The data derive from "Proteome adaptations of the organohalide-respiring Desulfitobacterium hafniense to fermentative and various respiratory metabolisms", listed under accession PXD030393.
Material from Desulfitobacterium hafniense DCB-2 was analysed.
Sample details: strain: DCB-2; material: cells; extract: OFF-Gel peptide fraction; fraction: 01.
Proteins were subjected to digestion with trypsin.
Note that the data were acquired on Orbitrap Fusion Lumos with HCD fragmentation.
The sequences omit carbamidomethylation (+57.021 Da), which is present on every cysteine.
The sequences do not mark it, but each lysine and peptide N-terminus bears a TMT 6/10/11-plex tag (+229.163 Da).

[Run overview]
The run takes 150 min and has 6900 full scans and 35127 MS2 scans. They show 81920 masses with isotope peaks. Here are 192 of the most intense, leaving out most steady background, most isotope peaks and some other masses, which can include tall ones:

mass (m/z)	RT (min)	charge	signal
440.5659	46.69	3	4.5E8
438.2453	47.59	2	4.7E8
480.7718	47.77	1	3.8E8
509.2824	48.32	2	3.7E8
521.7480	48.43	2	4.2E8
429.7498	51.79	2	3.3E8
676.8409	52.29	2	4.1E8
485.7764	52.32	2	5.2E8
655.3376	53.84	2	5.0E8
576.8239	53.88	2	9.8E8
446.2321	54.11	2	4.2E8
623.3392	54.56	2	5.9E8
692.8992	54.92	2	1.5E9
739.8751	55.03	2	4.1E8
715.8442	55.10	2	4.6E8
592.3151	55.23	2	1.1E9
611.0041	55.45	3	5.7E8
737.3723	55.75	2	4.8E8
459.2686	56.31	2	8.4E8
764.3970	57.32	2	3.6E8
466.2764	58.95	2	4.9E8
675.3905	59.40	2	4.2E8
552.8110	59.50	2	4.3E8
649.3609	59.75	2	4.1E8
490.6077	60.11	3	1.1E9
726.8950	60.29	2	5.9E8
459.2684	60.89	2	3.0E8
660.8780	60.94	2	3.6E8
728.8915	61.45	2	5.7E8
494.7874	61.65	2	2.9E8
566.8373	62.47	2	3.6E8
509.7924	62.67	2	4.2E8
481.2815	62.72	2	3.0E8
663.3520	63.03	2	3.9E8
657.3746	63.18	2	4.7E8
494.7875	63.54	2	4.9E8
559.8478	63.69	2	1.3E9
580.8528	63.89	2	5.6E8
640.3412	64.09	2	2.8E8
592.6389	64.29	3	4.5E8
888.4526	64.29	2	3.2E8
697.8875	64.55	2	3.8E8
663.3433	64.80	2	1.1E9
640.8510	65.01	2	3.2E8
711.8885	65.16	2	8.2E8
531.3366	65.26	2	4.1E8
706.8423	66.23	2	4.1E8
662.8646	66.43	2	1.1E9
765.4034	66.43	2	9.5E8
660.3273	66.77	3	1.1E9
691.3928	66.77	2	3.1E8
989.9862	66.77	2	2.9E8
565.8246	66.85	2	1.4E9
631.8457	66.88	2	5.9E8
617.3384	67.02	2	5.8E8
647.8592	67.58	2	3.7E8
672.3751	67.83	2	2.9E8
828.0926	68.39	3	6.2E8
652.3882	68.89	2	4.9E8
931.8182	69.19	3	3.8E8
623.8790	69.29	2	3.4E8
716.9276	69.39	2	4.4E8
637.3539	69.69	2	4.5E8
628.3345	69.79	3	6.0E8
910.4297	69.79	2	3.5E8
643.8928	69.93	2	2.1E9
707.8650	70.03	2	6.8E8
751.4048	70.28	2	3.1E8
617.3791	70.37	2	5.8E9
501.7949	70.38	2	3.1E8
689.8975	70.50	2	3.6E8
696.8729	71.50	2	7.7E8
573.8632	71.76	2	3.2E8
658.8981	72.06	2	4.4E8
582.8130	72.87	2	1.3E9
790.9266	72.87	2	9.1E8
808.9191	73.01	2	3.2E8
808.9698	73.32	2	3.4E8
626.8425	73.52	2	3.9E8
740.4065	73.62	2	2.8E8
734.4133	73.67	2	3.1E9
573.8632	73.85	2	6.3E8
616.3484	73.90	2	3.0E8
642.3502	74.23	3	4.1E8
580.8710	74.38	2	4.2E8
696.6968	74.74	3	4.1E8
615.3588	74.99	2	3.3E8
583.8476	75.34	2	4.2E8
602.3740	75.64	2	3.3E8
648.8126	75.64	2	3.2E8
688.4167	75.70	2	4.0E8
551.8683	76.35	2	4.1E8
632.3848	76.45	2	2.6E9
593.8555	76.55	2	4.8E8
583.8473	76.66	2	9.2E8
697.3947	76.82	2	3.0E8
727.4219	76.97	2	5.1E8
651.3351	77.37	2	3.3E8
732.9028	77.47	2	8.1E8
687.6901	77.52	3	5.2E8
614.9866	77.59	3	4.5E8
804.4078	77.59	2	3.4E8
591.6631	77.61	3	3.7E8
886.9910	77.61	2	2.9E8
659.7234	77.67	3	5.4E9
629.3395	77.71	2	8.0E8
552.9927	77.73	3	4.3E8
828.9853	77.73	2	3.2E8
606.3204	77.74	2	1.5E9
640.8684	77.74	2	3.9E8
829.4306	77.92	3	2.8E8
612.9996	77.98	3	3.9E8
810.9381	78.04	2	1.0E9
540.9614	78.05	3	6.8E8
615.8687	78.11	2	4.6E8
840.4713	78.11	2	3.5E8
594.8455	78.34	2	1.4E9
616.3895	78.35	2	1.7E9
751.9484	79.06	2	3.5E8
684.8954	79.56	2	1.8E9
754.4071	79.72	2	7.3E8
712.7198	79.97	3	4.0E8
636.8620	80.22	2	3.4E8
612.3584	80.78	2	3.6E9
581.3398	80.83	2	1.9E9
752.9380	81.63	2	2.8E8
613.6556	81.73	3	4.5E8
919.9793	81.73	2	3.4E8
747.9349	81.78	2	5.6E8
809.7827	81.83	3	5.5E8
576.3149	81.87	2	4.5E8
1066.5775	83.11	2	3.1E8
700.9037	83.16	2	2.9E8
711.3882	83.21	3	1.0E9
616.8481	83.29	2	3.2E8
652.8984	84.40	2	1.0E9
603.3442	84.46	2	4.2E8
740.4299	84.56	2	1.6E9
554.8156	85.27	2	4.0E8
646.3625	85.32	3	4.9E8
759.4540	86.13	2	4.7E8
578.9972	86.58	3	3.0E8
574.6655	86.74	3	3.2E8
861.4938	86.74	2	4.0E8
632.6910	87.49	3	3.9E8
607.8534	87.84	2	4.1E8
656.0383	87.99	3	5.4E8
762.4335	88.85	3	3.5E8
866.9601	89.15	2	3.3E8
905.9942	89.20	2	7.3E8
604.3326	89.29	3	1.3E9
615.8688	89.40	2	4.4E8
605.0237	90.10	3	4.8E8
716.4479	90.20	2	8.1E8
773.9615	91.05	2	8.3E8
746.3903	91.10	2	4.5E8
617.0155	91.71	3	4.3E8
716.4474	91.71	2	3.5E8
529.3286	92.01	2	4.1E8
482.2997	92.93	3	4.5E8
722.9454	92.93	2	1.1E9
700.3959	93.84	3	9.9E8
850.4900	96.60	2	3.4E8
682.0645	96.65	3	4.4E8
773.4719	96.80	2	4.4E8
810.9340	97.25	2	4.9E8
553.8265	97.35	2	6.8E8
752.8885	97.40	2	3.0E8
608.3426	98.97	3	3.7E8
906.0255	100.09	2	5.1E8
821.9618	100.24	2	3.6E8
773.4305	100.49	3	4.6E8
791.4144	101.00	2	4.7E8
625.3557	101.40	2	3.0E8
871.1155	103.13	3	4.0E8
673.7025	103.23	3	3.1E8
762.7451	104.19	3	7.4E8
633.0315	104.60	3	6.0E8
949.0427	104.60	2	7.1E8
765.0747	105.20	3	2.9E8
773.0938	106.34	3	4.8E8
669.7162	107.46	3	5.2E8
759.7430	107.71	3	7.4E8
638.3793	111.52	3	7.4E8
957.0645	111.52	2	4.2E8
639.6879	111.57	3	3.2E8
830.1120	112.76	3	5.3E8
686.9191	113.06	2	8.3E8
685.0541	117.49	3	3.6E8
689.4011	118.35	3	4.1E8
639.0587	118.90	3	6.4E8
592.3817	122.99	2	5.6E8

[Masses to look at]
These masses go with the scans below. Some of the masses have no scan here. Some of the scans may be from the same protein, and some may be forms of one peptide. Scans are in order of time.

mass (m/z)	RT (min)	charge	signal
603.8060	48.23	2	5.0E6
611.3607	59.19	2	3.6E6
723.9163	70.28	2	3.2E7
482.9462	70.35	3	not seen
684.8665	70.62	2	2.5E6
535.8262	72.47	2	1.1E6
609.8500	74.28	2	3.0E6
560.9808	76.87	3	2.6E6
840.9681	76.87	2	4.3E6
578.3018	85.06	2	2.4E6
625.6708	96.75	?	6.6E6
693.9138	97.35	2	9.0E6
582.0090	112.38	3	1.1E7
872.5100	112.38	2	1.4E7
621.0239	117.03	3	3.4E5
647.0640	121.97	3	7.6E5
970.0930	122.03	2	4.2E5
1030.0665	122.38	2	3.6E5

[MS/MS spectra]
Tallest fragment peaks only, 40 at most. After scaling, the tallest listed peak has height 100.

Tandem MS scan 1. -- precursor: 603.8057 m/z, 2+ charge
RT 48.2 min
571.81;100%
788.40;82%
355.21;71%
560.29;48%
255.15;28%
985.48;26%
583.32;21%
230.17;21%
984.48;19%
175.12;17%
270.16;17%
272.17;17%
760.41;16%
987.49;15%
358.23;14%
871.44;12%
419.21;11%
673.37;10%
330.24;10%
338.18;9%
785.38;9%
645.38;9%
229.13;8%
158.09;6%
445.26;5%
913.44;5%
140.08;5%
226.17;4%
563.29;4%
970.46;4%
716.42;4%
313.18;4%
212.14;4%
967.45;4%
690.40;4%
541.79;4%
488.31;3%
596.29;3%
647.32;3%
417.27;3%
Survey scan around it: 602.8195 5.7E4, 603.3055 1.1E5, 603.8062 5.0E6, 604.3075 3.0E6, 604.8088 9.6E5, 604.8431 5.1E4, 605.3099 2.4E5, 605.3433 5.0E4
Ions assigned:
175.12,y1 +R
272.17,y2 +P
419.21,y3 +M(+15.99)
647.32,y5 +ID
358.23,b1 +Q
445.26,b2 +S
560.29,b3 +D
673.37,b4 +I
788.40,b5 +D
158.09,y1-NH3
255.15,y2-NH3
355.21,y3-CH4SO
583.32,y5-CH4SO
785.38,y7-CH4SO
871.44,b6-CH4SO
330.24,a1
417.27,a2
645.38,a4
760.41,a5
571.81,p-CH4SO++
230.17,tag ion
Best match: QSDIDM(+15.99)PR 0.99
From: HAD superfamily hydrolase-like protein (Dhaf_4177, B8FTU3)

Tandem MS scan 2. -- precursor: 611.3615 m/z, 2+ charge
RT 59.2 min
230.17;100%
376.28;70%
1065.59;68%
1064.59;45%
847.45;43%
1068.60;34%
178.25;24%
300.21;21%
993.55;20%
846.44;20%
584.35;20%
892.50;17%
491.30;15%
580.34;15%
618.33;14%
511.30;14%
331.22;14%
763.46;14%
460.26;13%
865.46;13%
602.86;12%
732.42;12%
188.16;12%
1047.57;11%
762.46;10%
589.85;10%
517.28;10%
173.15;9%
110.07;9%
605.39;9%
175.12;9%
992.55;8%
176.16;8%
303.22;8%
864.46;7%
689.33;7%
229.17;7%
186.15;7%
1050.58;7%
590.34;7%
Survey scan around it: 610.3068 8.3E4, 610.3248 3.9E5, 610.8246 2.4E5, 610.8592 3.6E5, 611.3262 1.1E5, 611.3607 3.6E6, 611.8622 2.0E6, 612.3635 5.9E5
Ions assigned:
376.28,y1 +K
491.30,y2 +D
762.46,y5 +GTI
331.22,b1 +T
460.26,b2 +E
517.28,b3 +G
618.33,b4 +T
846.44,b6 +ID
303.22,a1
590.34,a4
230.17,tag ion
Best match: TEGTIDK 0.99
From: Proteinase inhibitor I4 serpin (Dhaf_0296, B8G0U4)

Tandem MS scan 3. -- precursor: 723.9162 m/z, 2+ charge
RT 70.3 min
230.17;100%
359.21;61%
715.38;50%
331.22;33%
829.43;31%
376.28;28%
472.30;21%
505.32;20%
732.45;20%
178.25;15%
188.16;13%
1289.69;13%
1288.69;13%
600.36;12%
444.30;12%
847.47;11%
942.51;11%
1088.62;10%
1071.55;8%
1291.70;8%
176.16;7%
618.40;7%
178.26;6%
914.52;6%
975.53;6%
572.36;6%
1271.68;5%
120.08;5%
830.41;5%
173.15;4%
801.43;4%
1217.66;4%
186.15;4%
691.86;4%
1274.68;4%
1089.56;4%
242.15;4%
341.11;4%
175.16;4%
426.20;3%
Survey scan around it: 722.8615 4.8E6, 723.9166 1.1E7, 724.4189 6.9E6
Ions assigned:
376.28,y1 +K
505.32,y2 +E
618.40,y3 +I
732.45,y4 +N
847.47,y5 +D
975.53,y6 +Q
1088.62,y7 +L
359.21,b1 +E
472.30,b2 +L
600.36,b3 +Q
715.38,b4 +D
829.43,b5 +N
942.51,b6 +I
1071.55,b7 +E
331.22,a1
444.30,a2
572.36,a3
801.43,a5
914.52,a6
242.15,internal-LQ
230.17,tag ion
Best match: ELQDNIEK 0.99
From: ATPase AAA-type core domain-containing protein (Dhaf_4680, B8FXS6)

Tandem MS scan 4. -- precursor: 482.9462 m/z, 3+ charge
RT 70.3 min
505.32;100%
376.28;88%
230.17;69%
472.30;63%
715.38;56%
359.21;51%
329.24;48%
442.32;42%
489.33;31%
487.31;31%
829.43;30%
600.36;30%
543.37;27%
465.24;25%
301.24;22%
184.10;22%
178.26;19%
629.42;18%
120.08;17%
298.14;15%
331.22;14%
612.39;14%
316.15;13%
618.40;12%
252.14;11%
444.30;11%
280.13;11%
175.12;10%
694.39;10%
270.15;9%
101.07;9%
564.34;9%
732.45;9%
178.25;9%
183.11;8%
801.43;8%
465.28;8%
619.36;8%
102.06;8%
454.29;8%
The same neutral mass as scan 3, at another charge and at about the same time. Shared peaks include scan 3's b2, b3, b4, b5, y1, y2, y3 and y4.
Ions assigned:
376.28,y1 +K
505.32,y2 +E
618.40,y3 +I
732.45,y4 +N
359.21,b1 +E
472.30,b2 +L
600.36,b3 +Q
715.38,b4 +D
829.43,b5 +N
487.31,y2-H2O
454.29,b2-H2O
331.22,a1
444.30,a2
801.43,a5
101.07,imm Q
102.06,imm E
230.17,tag ion
Best match: ELQDNIEK 0.99
From: ATPase AAA-type core domain-containing protein (Dhaf_4680, B8FXS6)

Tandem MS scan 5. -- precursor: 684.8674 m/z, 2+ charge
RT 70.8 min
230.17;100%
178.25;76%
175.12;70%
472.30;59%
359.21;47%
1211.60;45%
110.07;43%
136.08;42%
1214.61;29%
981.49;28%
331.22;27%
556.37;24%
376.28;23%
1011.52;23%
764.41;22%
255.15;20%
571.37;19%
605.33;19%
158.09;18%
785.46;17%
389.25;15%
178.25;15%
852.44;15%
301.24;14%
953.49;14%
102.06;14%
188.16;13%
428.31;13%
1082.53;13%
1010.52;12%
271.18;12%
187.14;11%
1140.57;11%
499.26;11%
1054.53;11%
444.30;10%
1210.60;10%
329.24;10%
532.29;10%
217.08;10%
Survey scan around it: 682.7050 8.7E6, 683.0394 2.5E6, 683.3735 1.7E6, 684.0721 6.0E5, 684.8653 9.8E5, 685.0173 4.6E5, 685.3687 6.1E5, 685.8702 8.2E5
Ions assigned:
175.12,y1 +R
389.25,y3 +TL
605.33,y5 +SE
1010.52,y8 +LYE
359.21,b1 +E
472.30,b2 +L
764.41,b4 +YE
158.09,y1-NH3
271.18,y2-NH3
331.22,a1
444.30,a2
102.06,imm E
136.08,imm Y
230.17,tag ion
Best match: ELYESETLR 0.98
From: Glycosyl transferase group 1 (Dhaf_4176, B8FTU2)

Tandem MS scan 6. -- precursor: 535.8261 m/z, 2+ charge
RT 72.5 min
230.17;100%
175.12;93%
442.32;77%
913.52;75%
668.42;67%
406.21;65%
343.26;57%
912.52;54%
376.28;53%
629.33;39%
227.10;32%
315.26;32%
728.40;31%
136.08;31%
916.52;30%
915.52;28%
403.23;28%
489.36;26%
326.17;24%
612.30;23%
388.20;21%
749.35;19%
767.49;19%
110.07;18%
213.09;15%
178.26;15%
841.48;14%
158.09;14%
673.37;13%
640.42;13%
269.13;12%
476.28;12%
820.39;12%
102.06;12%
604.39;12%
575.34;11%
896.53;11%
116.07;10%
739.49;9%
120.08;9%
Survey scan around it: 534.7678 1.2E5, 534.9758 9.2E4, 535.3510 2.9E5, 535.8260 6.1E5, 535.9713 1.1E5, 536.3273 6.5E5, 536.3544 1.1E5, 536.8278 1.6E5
Ions assigned:
175.12,y1 +R
403.23,y3 +VE
629.33,y5 +PE
728.40,y6 +V
343.26,b1 +I
442.32,b2 +V
668.42,b4 +PE
767.49,b5 +V
896.53,b6 +E
158.09,y1-NH3
612.30,y5-NH3
315.26,a1
640.42,a4
739.49,a5
326.17,internal-VPE
102.06,imm E
230.17,tag ion
Best match: IVPEVER 0.98
From: Ribosome biogenesis GTPase A (Dhaf_3753, B8FRK9)

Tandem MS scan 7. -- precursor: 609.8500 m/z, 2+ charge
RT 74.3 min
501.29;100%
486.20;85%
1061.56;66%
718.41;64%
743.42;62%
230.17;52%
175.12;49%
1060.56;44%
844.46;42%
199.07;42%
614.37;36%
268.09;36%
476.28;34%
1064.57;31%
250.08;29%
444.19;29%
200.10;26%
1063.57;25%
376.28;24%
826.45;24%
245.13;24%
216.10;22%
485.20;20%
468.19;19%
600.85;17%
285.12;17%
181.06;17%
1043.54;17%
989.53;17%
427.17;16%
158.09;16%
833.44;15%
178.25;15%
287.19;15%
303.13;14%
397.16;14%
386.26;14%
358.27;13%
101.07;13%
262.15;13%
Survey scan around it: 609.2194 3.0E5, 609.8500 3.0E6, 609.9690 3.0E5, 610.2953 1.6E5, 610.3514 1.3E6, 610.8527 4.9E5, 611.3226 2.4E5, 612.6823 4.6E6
Ions assigned:
175.12,y1 +R
262.15,y2 +S
476.28,y4 +TI
718.41,y6 +IE
833.44,y7 +D
287.19,b1 +G
386.26,b2 +V
501.29,b3 +D
614.37,b4 +I
743.42,b5 +E
844.46,b6 +T
158.09,y1-NH3
245.13,y2-NH3
826.45,b6-H2O
358.27,a2
600.85,p-H2O++
230.17,tag ion
Best match: GVDIETISR 0.99
From: 4,4'-diaponeurosporenoate glycosyltransferase (Dhaf_3860, B8FS88)

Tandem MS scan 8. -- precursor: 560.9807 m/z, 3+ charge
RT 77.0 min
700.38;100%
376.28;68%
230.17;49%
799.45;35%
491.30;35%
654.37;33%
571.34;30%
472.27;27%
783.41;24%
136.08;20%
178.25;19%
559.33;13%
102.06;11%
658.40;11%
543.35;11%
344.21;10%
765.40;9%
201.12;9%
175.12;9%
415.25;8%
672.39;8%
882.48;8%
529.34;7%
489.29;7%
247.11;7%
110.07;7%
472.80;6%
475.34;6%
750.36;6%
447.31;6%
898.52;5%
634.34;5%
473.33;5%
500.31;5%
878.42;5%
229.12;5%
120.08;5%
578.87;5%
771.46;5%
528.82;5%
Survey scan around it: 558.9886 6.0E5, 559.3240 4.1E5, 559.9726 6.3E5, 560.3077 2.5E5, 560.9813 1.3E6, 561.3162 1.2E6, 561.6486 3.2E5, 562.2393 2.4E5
Ions assigned:
376.28,y1 +K
491.30,y2 +D
654.37,y3 +Y
783.41,y4 +E
882.48,y5 +V
344.21,b1 +N
415.25,b2 +A
472.27,b3 +G
571.34,b4 +V
700.38,b5 +E
799.45,b6 +V
898.52,b7 +V
765.40,y4-H2O
543.35,a4
672.39,a5
771.46,a6
201.12,internal-VE-CO
229.12,internal-VE
102.06,imm E
136.08,imm Y
230.17,tag ion
Best match: NAGVEVVEYDK 0.99
From: Glycosyl transferase group 1 (Dhaf_4176, B8FTU2)

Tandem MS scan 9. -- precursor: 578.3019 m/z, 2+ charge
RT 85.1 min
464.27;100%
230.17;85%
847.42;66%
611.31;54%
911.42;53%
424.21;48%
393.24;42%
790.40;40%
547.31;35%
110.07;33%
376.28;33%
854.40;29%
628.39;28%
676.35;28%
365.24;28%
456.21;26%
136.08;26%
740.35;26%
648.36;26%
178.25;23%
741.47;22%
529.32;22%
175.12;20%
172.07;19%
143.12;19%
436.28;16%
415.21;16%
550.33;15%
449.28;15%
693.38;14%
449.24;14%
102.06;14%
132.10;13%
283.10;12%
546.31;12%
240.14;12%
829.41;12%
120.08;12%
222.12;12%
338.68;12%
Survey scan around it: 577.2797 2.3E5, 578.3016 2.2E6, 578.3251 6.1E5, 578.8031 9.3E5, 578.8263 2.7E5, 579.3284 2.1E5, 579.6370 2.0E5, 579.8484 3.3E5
Ions assigned:
132.10,y1 +I
393.24,b1 +Y
464.27,b2 +A
611.31,b3 +M(+15.99)
740.35,b4 +E
854.40,b5 +N
911.42,b6 +G
547.31,b3-CH4SO
676.35,b4-CH4SO
790.40,b5-CH4SO
847.42,b6-CH4SO
365.24,a1
436.28,a2
102.06,imm E
136.08,imm Y
230.17,tag ion
Best match: YAM(+15.99)ENGII 0.99
From: Stage 0 sporulation protein A homolog (Dhaf_1194, B8G137)

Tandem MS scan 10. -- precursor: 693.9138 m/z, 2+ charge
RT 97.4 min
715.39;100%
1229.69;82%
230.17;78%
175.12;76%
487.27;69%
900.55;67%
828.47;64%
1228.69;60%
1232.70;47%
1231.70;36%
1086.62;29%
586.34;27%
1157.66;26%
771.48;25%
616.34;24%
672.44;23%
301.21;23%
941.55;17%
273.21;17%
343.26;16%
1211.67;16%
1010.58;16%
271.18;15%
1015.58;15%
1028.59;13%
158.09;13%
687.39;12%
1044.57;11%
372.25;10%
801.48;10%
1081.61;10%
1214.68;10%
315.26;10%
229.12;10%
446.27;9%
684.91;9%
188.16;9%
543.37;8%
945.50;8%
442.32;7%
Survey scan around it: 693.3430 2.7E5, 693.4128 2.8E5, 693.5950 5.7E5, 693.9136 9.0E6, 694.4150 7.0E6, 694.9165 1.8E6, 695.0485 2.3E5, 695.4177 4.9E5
Ions assigned:
175.12,y1 +R
446.27,y4 +SAI
672.44,y6 +LL
801.48,y7 +E
900.55,y8 +V
1015.58,y9 +D
1086.62,y10 +A
301.21,b1 +A
372.25,b2 +A
487.27,b3 +D
586.34,b4 +V
715.39,b5 +E
828.47,b6 +L
941.55,b7 +L
1028.59,b8 +S
158.09,y1-NH3
271.18,y2-NH3
1010.58,b8-H2O
1081.61,b9-H2O
273.21,a1
687.39,a5
684.91,p-H2O++
229.12,internal-VE
230.17,tag ion
Best match: AADVELLSAIR 0.99
From: Stage 0 sporulation protein A homolog (Dhaf_1194, B8G137)

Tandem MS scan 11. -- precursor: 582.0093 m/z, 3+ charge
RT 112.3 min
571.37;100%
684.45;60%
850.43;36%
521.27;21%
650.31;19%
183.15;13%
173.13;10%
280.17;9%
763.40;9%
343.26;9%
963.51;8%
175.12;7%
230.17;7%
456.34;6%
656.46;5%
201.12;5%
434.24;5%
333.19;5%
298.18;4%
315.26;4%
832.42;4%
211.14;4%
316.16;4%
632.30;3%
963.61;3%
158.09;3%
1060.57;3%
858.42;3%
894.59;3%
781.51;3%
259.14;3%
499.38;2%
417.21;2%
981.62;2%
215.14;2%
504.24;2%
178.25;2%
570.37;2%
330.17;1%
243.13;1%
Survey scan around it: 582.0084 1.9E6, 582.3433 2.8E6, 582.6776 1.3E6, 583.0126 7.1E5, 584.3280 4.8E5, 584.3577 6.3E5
Ions assigned:
175.12,y1 +R
333.19,y3 +GT
434.24,y4 +T
521.27,y5 +S
650.31,y6 +E
763.40,y7 +L
850.43,y8 +S
963.51,y9 +I
1060.57,y10 +P
343.26,b1 +L
456.34,b2 +I
571.37,b3 +D
684.45,b4 +I
781.51,b5 +P
894.59,b6 +I
981.62,b7 +S
158.09,y1-NH3
259.14,y2-NH3
316.16,y3-NH3
417.21,y4-NH3
504.24,y5-NH3
632.30,y6-H2O
832.42,y8-H2O
963.61,b7-H2O
315.26,a1
656.46,a4
173.13,internal-IS-CO
183.15,internal-IP-CO
201.12,internal-IS
211.14,internal-IP
215.14,internal-LE-CO
243.13,internal-LE
280.17,internal-PIS-H2O
298.18,internal-PIS
330.17,internal-SLE
230.17,tag ion
Best match: LIDIPISLESTGTR 0.99
From: ATPase AAA-type core domain-containing protein (Dhaf_4680, B8FXS6)

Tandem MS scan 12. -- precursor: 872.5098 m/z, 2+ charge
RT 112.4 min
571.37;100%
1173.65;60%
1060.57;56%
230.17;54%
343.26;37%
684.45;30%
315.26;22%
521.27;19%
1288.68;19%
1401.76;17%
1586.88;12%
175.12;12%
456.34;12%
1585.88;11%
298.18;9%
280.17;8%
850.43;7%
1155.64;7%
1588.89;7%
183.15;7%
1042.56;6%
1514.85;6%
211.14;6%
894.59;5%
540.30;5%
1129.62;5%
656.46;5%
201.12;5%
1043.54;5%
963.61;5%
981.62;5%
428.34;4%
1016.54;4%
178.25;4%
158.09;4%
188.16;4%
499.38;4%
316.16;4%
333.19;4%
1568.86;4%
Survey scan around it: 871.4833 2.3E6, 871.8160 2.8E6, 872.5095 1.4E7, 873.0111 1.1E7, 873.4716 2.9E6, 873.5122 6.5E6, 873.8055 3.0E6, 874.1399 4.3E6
Same neutral mass as scan 11, at another charge and at about the same time. The peaks in common include scan 11's b4, b6, b7, y1, y3, y5, y8 and y10.
Ions assigned:
175.12,y1 +R
333.19,y3 +GT
521.27,y5 +ST
850.43,y8 +SLE
1060.57,y10 +PI
1173.65,y11 +I
1288.68,y12 +D
1401.76,y13 +I
343.26,b1 +L
456.34,b2 +I
571.37,b3 +D
684.45,b4 +I
894.59,b6 +PI
981.62,b7 +S
158.09,y1-NH3
316.16,y3-NH3
1042.56,y10-H2O
1043.54,y10-NH3
1155.64,y11-H2O
963.61,b7-H2O
315.26,a1
428.34,a2
656.46,a4
183.15,internal-IP-CO
201.12,internal-IS
211.14,internal-IP
280.17,internal-PIS-H2O
298.18,internal-PIS
540.30,internal-PISLE
230.17,tag ion
Best match: LIDIPISLESTGTR 0.99
From: ATPase AAA-type core domain-containing protein (Dhaf_4680, B8FXS6)

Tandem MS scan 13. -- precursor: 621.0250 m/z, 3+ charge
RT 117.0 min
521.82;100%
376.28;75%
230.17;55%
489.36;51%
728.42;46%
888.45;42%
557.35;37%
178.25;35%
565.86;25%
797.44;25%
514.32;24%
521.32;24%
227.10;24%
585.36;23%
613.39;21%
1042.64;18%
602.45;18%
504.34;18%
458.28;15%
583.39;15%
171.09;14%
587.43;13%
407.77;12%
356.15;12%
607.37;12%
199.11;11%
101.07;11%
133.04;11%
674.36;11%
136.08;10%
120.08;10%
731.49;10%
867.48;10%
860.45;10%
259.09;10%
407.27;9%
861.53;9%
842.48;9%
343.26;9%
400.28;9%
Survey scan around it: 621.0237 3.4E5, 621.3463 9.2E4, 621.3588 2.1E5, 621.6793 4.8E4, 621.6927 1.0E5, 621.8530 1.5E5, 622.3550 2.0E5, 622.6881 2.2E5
Ions assigned:
376.28,y1 +K
489.36,y2 +L
602.45,y3 +L
731.49,y4 +E
343.26,b1 +L
514.32,b3 +NG
613.39,b4 +V
728.42,b5 +D
888.45,b6 +C
860.45,a6
133.04,imm C(cam)
230.17,tag ion
Best match: LNGVDCIEELLK 0.98
From: Stage 0 sporulation protein A homolog (Dhaf_1194, B8G137)

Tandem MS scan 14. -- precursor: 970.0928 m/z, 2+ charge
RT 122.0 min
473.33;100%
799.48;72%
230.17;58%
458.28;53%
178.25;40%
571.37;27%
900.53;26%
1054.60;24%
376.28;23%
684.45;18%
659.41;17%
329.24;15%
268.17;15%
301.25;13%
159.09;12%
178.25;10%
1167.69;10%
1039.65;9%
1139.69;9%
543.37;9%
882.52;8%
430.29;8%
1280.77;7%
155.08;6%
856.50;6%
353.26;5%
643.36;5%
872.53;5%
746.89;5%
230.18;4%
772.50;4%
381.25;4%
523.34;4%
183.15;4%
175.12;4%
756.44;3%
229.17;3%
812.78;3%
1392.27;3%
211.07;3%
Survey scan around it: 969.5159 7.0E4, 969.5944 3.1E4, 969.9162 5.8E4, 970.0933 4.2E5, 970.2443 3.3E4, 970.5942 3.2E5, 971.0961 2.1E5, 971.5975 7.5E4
Ions assigned:
376.28,y1 +K
473.33,y2 +P
659.41,y3 +W
772.50,y4 +L
1039.65,y7 +PGL
329.24,b1 +V
458.28,b2 +E
571.37,b3 +L
684.45,b4 +L
799.48,b5 +D
900.53,b6 +T
1054.60,b8 +PG
1167.69,b9 +L
1280.77,b10 +L
882.52,b6-H2O
301.25,a1
430.29,a2
543.37,a3
872.53,a6
1139.69,a9
155.08,internal-PG
268.17,internal-PGL
381.25,internal-PGLL
159.09,imm W
230.17,tag ion
Best match: VELLDTPGLLWPK 0.99
From: Ribosome biogenesis GTPase A (Dhaf_3753, B8FRK9)

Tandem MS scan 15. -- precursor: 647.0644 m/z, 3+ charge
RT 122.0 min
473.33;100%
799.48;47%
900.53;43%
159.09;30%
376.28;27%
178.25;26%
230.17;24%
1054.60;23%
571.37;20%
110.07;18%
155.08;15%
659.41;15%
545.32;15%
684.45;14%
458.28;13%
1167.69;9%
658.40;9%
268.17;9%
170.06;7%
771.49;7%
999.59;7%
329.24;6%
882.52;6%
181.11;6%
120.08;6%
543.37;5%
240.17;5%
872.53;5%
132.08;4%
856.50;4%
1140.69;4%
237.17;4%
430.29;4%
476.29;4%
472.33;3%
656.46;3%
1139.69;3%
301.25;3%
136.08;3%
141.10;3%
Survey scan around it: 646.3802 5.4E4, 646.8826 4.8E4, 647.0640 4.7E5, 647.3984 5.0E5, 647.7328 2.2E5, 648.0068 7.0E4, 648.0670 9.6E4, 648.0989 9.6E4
The same neutral mass as scan 14, in a different charge state and at about the same time. The peaks in common include scan 14's b4, b5, b6, b8, b9, y1, y2 and y3.
Ions assigned:
376.28,y1 +K
473.33,y2 +P
237.17,y2++
659.41,y3 +W
1140.69,y8
329.24,b1 +V
458.28,b2 +E
571.37,b3 +L
684.45,b4 +L
799.48,b5 +D
900.53,b6 +T
1054.60,b8 +PG
1167.69,b9 +L
882.52,b6-H2O
301.25,a1
430.29,a2
543.37,a3
656.46,a4
771.49,a5
872.53,a6
1139.69,a9
155.08,internal-PG
268.17,internal-PGL
159.09,imm W
230.17,tag ion
Best match: VELLDTPGLLWPK 0.99
From: Ribosome biogenesis GTPase A (Dhaf_3753, B8FRK9)

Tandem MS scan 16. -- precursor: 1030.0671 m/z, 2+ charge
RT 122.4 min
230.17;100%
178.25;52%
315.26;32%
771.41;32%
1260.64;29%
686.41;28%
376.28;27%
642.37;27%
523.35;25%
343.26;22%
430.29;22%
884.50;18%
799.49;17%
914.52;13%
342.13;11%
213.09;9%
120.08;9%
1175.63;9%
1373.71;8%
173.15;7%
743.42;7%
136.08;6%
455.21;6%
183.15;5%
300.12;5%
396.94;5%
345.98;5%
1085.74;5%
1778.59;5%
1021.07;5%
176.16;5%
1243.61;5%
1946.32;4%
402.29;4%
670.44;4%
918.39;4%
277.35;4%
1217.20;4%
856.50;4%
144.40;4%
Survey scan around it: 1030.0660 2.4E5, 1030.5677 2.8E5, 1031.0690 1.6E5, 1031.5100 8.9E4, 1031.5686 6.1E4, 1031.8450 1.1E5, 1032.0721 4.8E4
Ions assigned:
376.28,y1 +K
523.35,y2 +F
686.41,y3 +Y
799.49,y4 +I
914.52,y5 +D
1175.63,y7 +FN
343.26,b1 +I
430.29,b2 +S
642.37,b4 +PD
771.41,b5 +E
884.50,b6 +L
1260.64,b9 +FND
1373.71,b10 +I
1243.61,b9-NH3
315.26,a1
402.29,a2
743.42,a5
856.50,a6
1021.07,p-H2O++
213.09,internal-PD
300.12,internal-SPD
342.13,internal-PDE
455.21,internal-PDEL
120.08,imm F
136.08,imm Y
230.17,tag ion
Best match: ISPDELFNDIYFK 0.99
From: ABC transporter permease (Dhaf_0490, B8FU08)

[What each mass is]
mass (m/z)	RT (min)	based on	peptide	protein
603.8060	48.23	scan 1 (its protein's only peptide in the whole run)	QSDIDM(+15.99)PR	HAD superfamily hydrolase-like protein (B8FTU3) (rests on one peptide)
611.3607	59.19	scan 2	TEGTIDK	Proteinase inhibitor I4 serpin (B8G0U4)
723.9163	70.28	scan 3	ELQDNIEK	ATPase AAA-type core domain-containing protein (B8FXS6)
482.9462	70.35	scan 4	ELQDNIEK	ATPase AAA-type core domain-containing protein (B8FXS6)
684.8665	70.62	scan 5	ELYESETLR	Glycosyl transferase group 1 (B8FTU2)
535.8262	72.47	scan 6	IVPEVER	Ribosome biogenesis GTPase A (B8FRK9)
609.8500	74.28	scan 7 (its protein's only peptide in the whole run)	GVDIETISR	4,4'-diaponeurosporenoate glycosyltransferase (B8FS88) (rests on one peptide)
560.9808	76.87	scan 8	NAGVEVVEYDK	Glycosyl transferase group 1 (B8FTU2)
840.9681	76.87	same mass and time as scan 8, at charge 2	NAGVEVVEYDK	Glycosyl transferase group 1 (B8FTU2)
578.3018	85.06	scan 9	YAM(+15.99)ENGII	Stage 0 sporulation protein A homolog (B8G137)
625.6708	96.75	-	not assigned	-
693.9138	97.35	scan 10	AADVELLSAIR	Stage 0 sporulation protein A homolog (B8G137)
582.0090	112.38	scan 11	LIDIPISLESTGTR	ATPase AAA-type core domain-containing protein (B8FXS6)
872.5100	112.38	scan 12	LIDIPISLESTGTR	ATPase AAA-type core domain-containing protein (B8FXS6)
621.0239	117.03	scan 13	LNGVDCIEELLK	Stage 0 sporulation protein A homolog (B8G137)
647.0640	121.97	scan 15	VELLDTPGLLWPK	Ribosome biogenesis GTPase A (B8FRK9)
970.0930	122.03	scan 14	VELLDTPGLLWPK	Ribosome biogenesis GTPase A (B8FRK9)
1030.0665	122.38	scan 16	ISPDELFNDIYFK	ABC transporter permease (B8FU08)

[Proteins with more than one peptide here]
- Scans 3, 4, 11 and 12: 2 peptides of ATPase AAA-type core domain-containing protein (Dhaf_4680, B8FXS6). These scans cover residues 178-185 and 309-322 of its 458 residues.
- Scans 5 and 8: 2 peptides of Glycosyl transferase group 1 (Dhaf_4176, B8FTU2). These scans cover residues 52-62 and 300-308 of its 353 residues.
- Scans 6, 14 and 15: 2 peptides of Ribosome biogenesis GTPase A (Dhaf_3753, B8FRK9). These scans cover residues 95-101 and 166-178 of its 276 residues.
- Scans 9, 10 and 13: 3 peptides of Stage 0 sporulation protein A homolog (Dhaf_1194, B8G137). These scans cover residues 63-74, 109-119 and 210-217 of its 217 residues.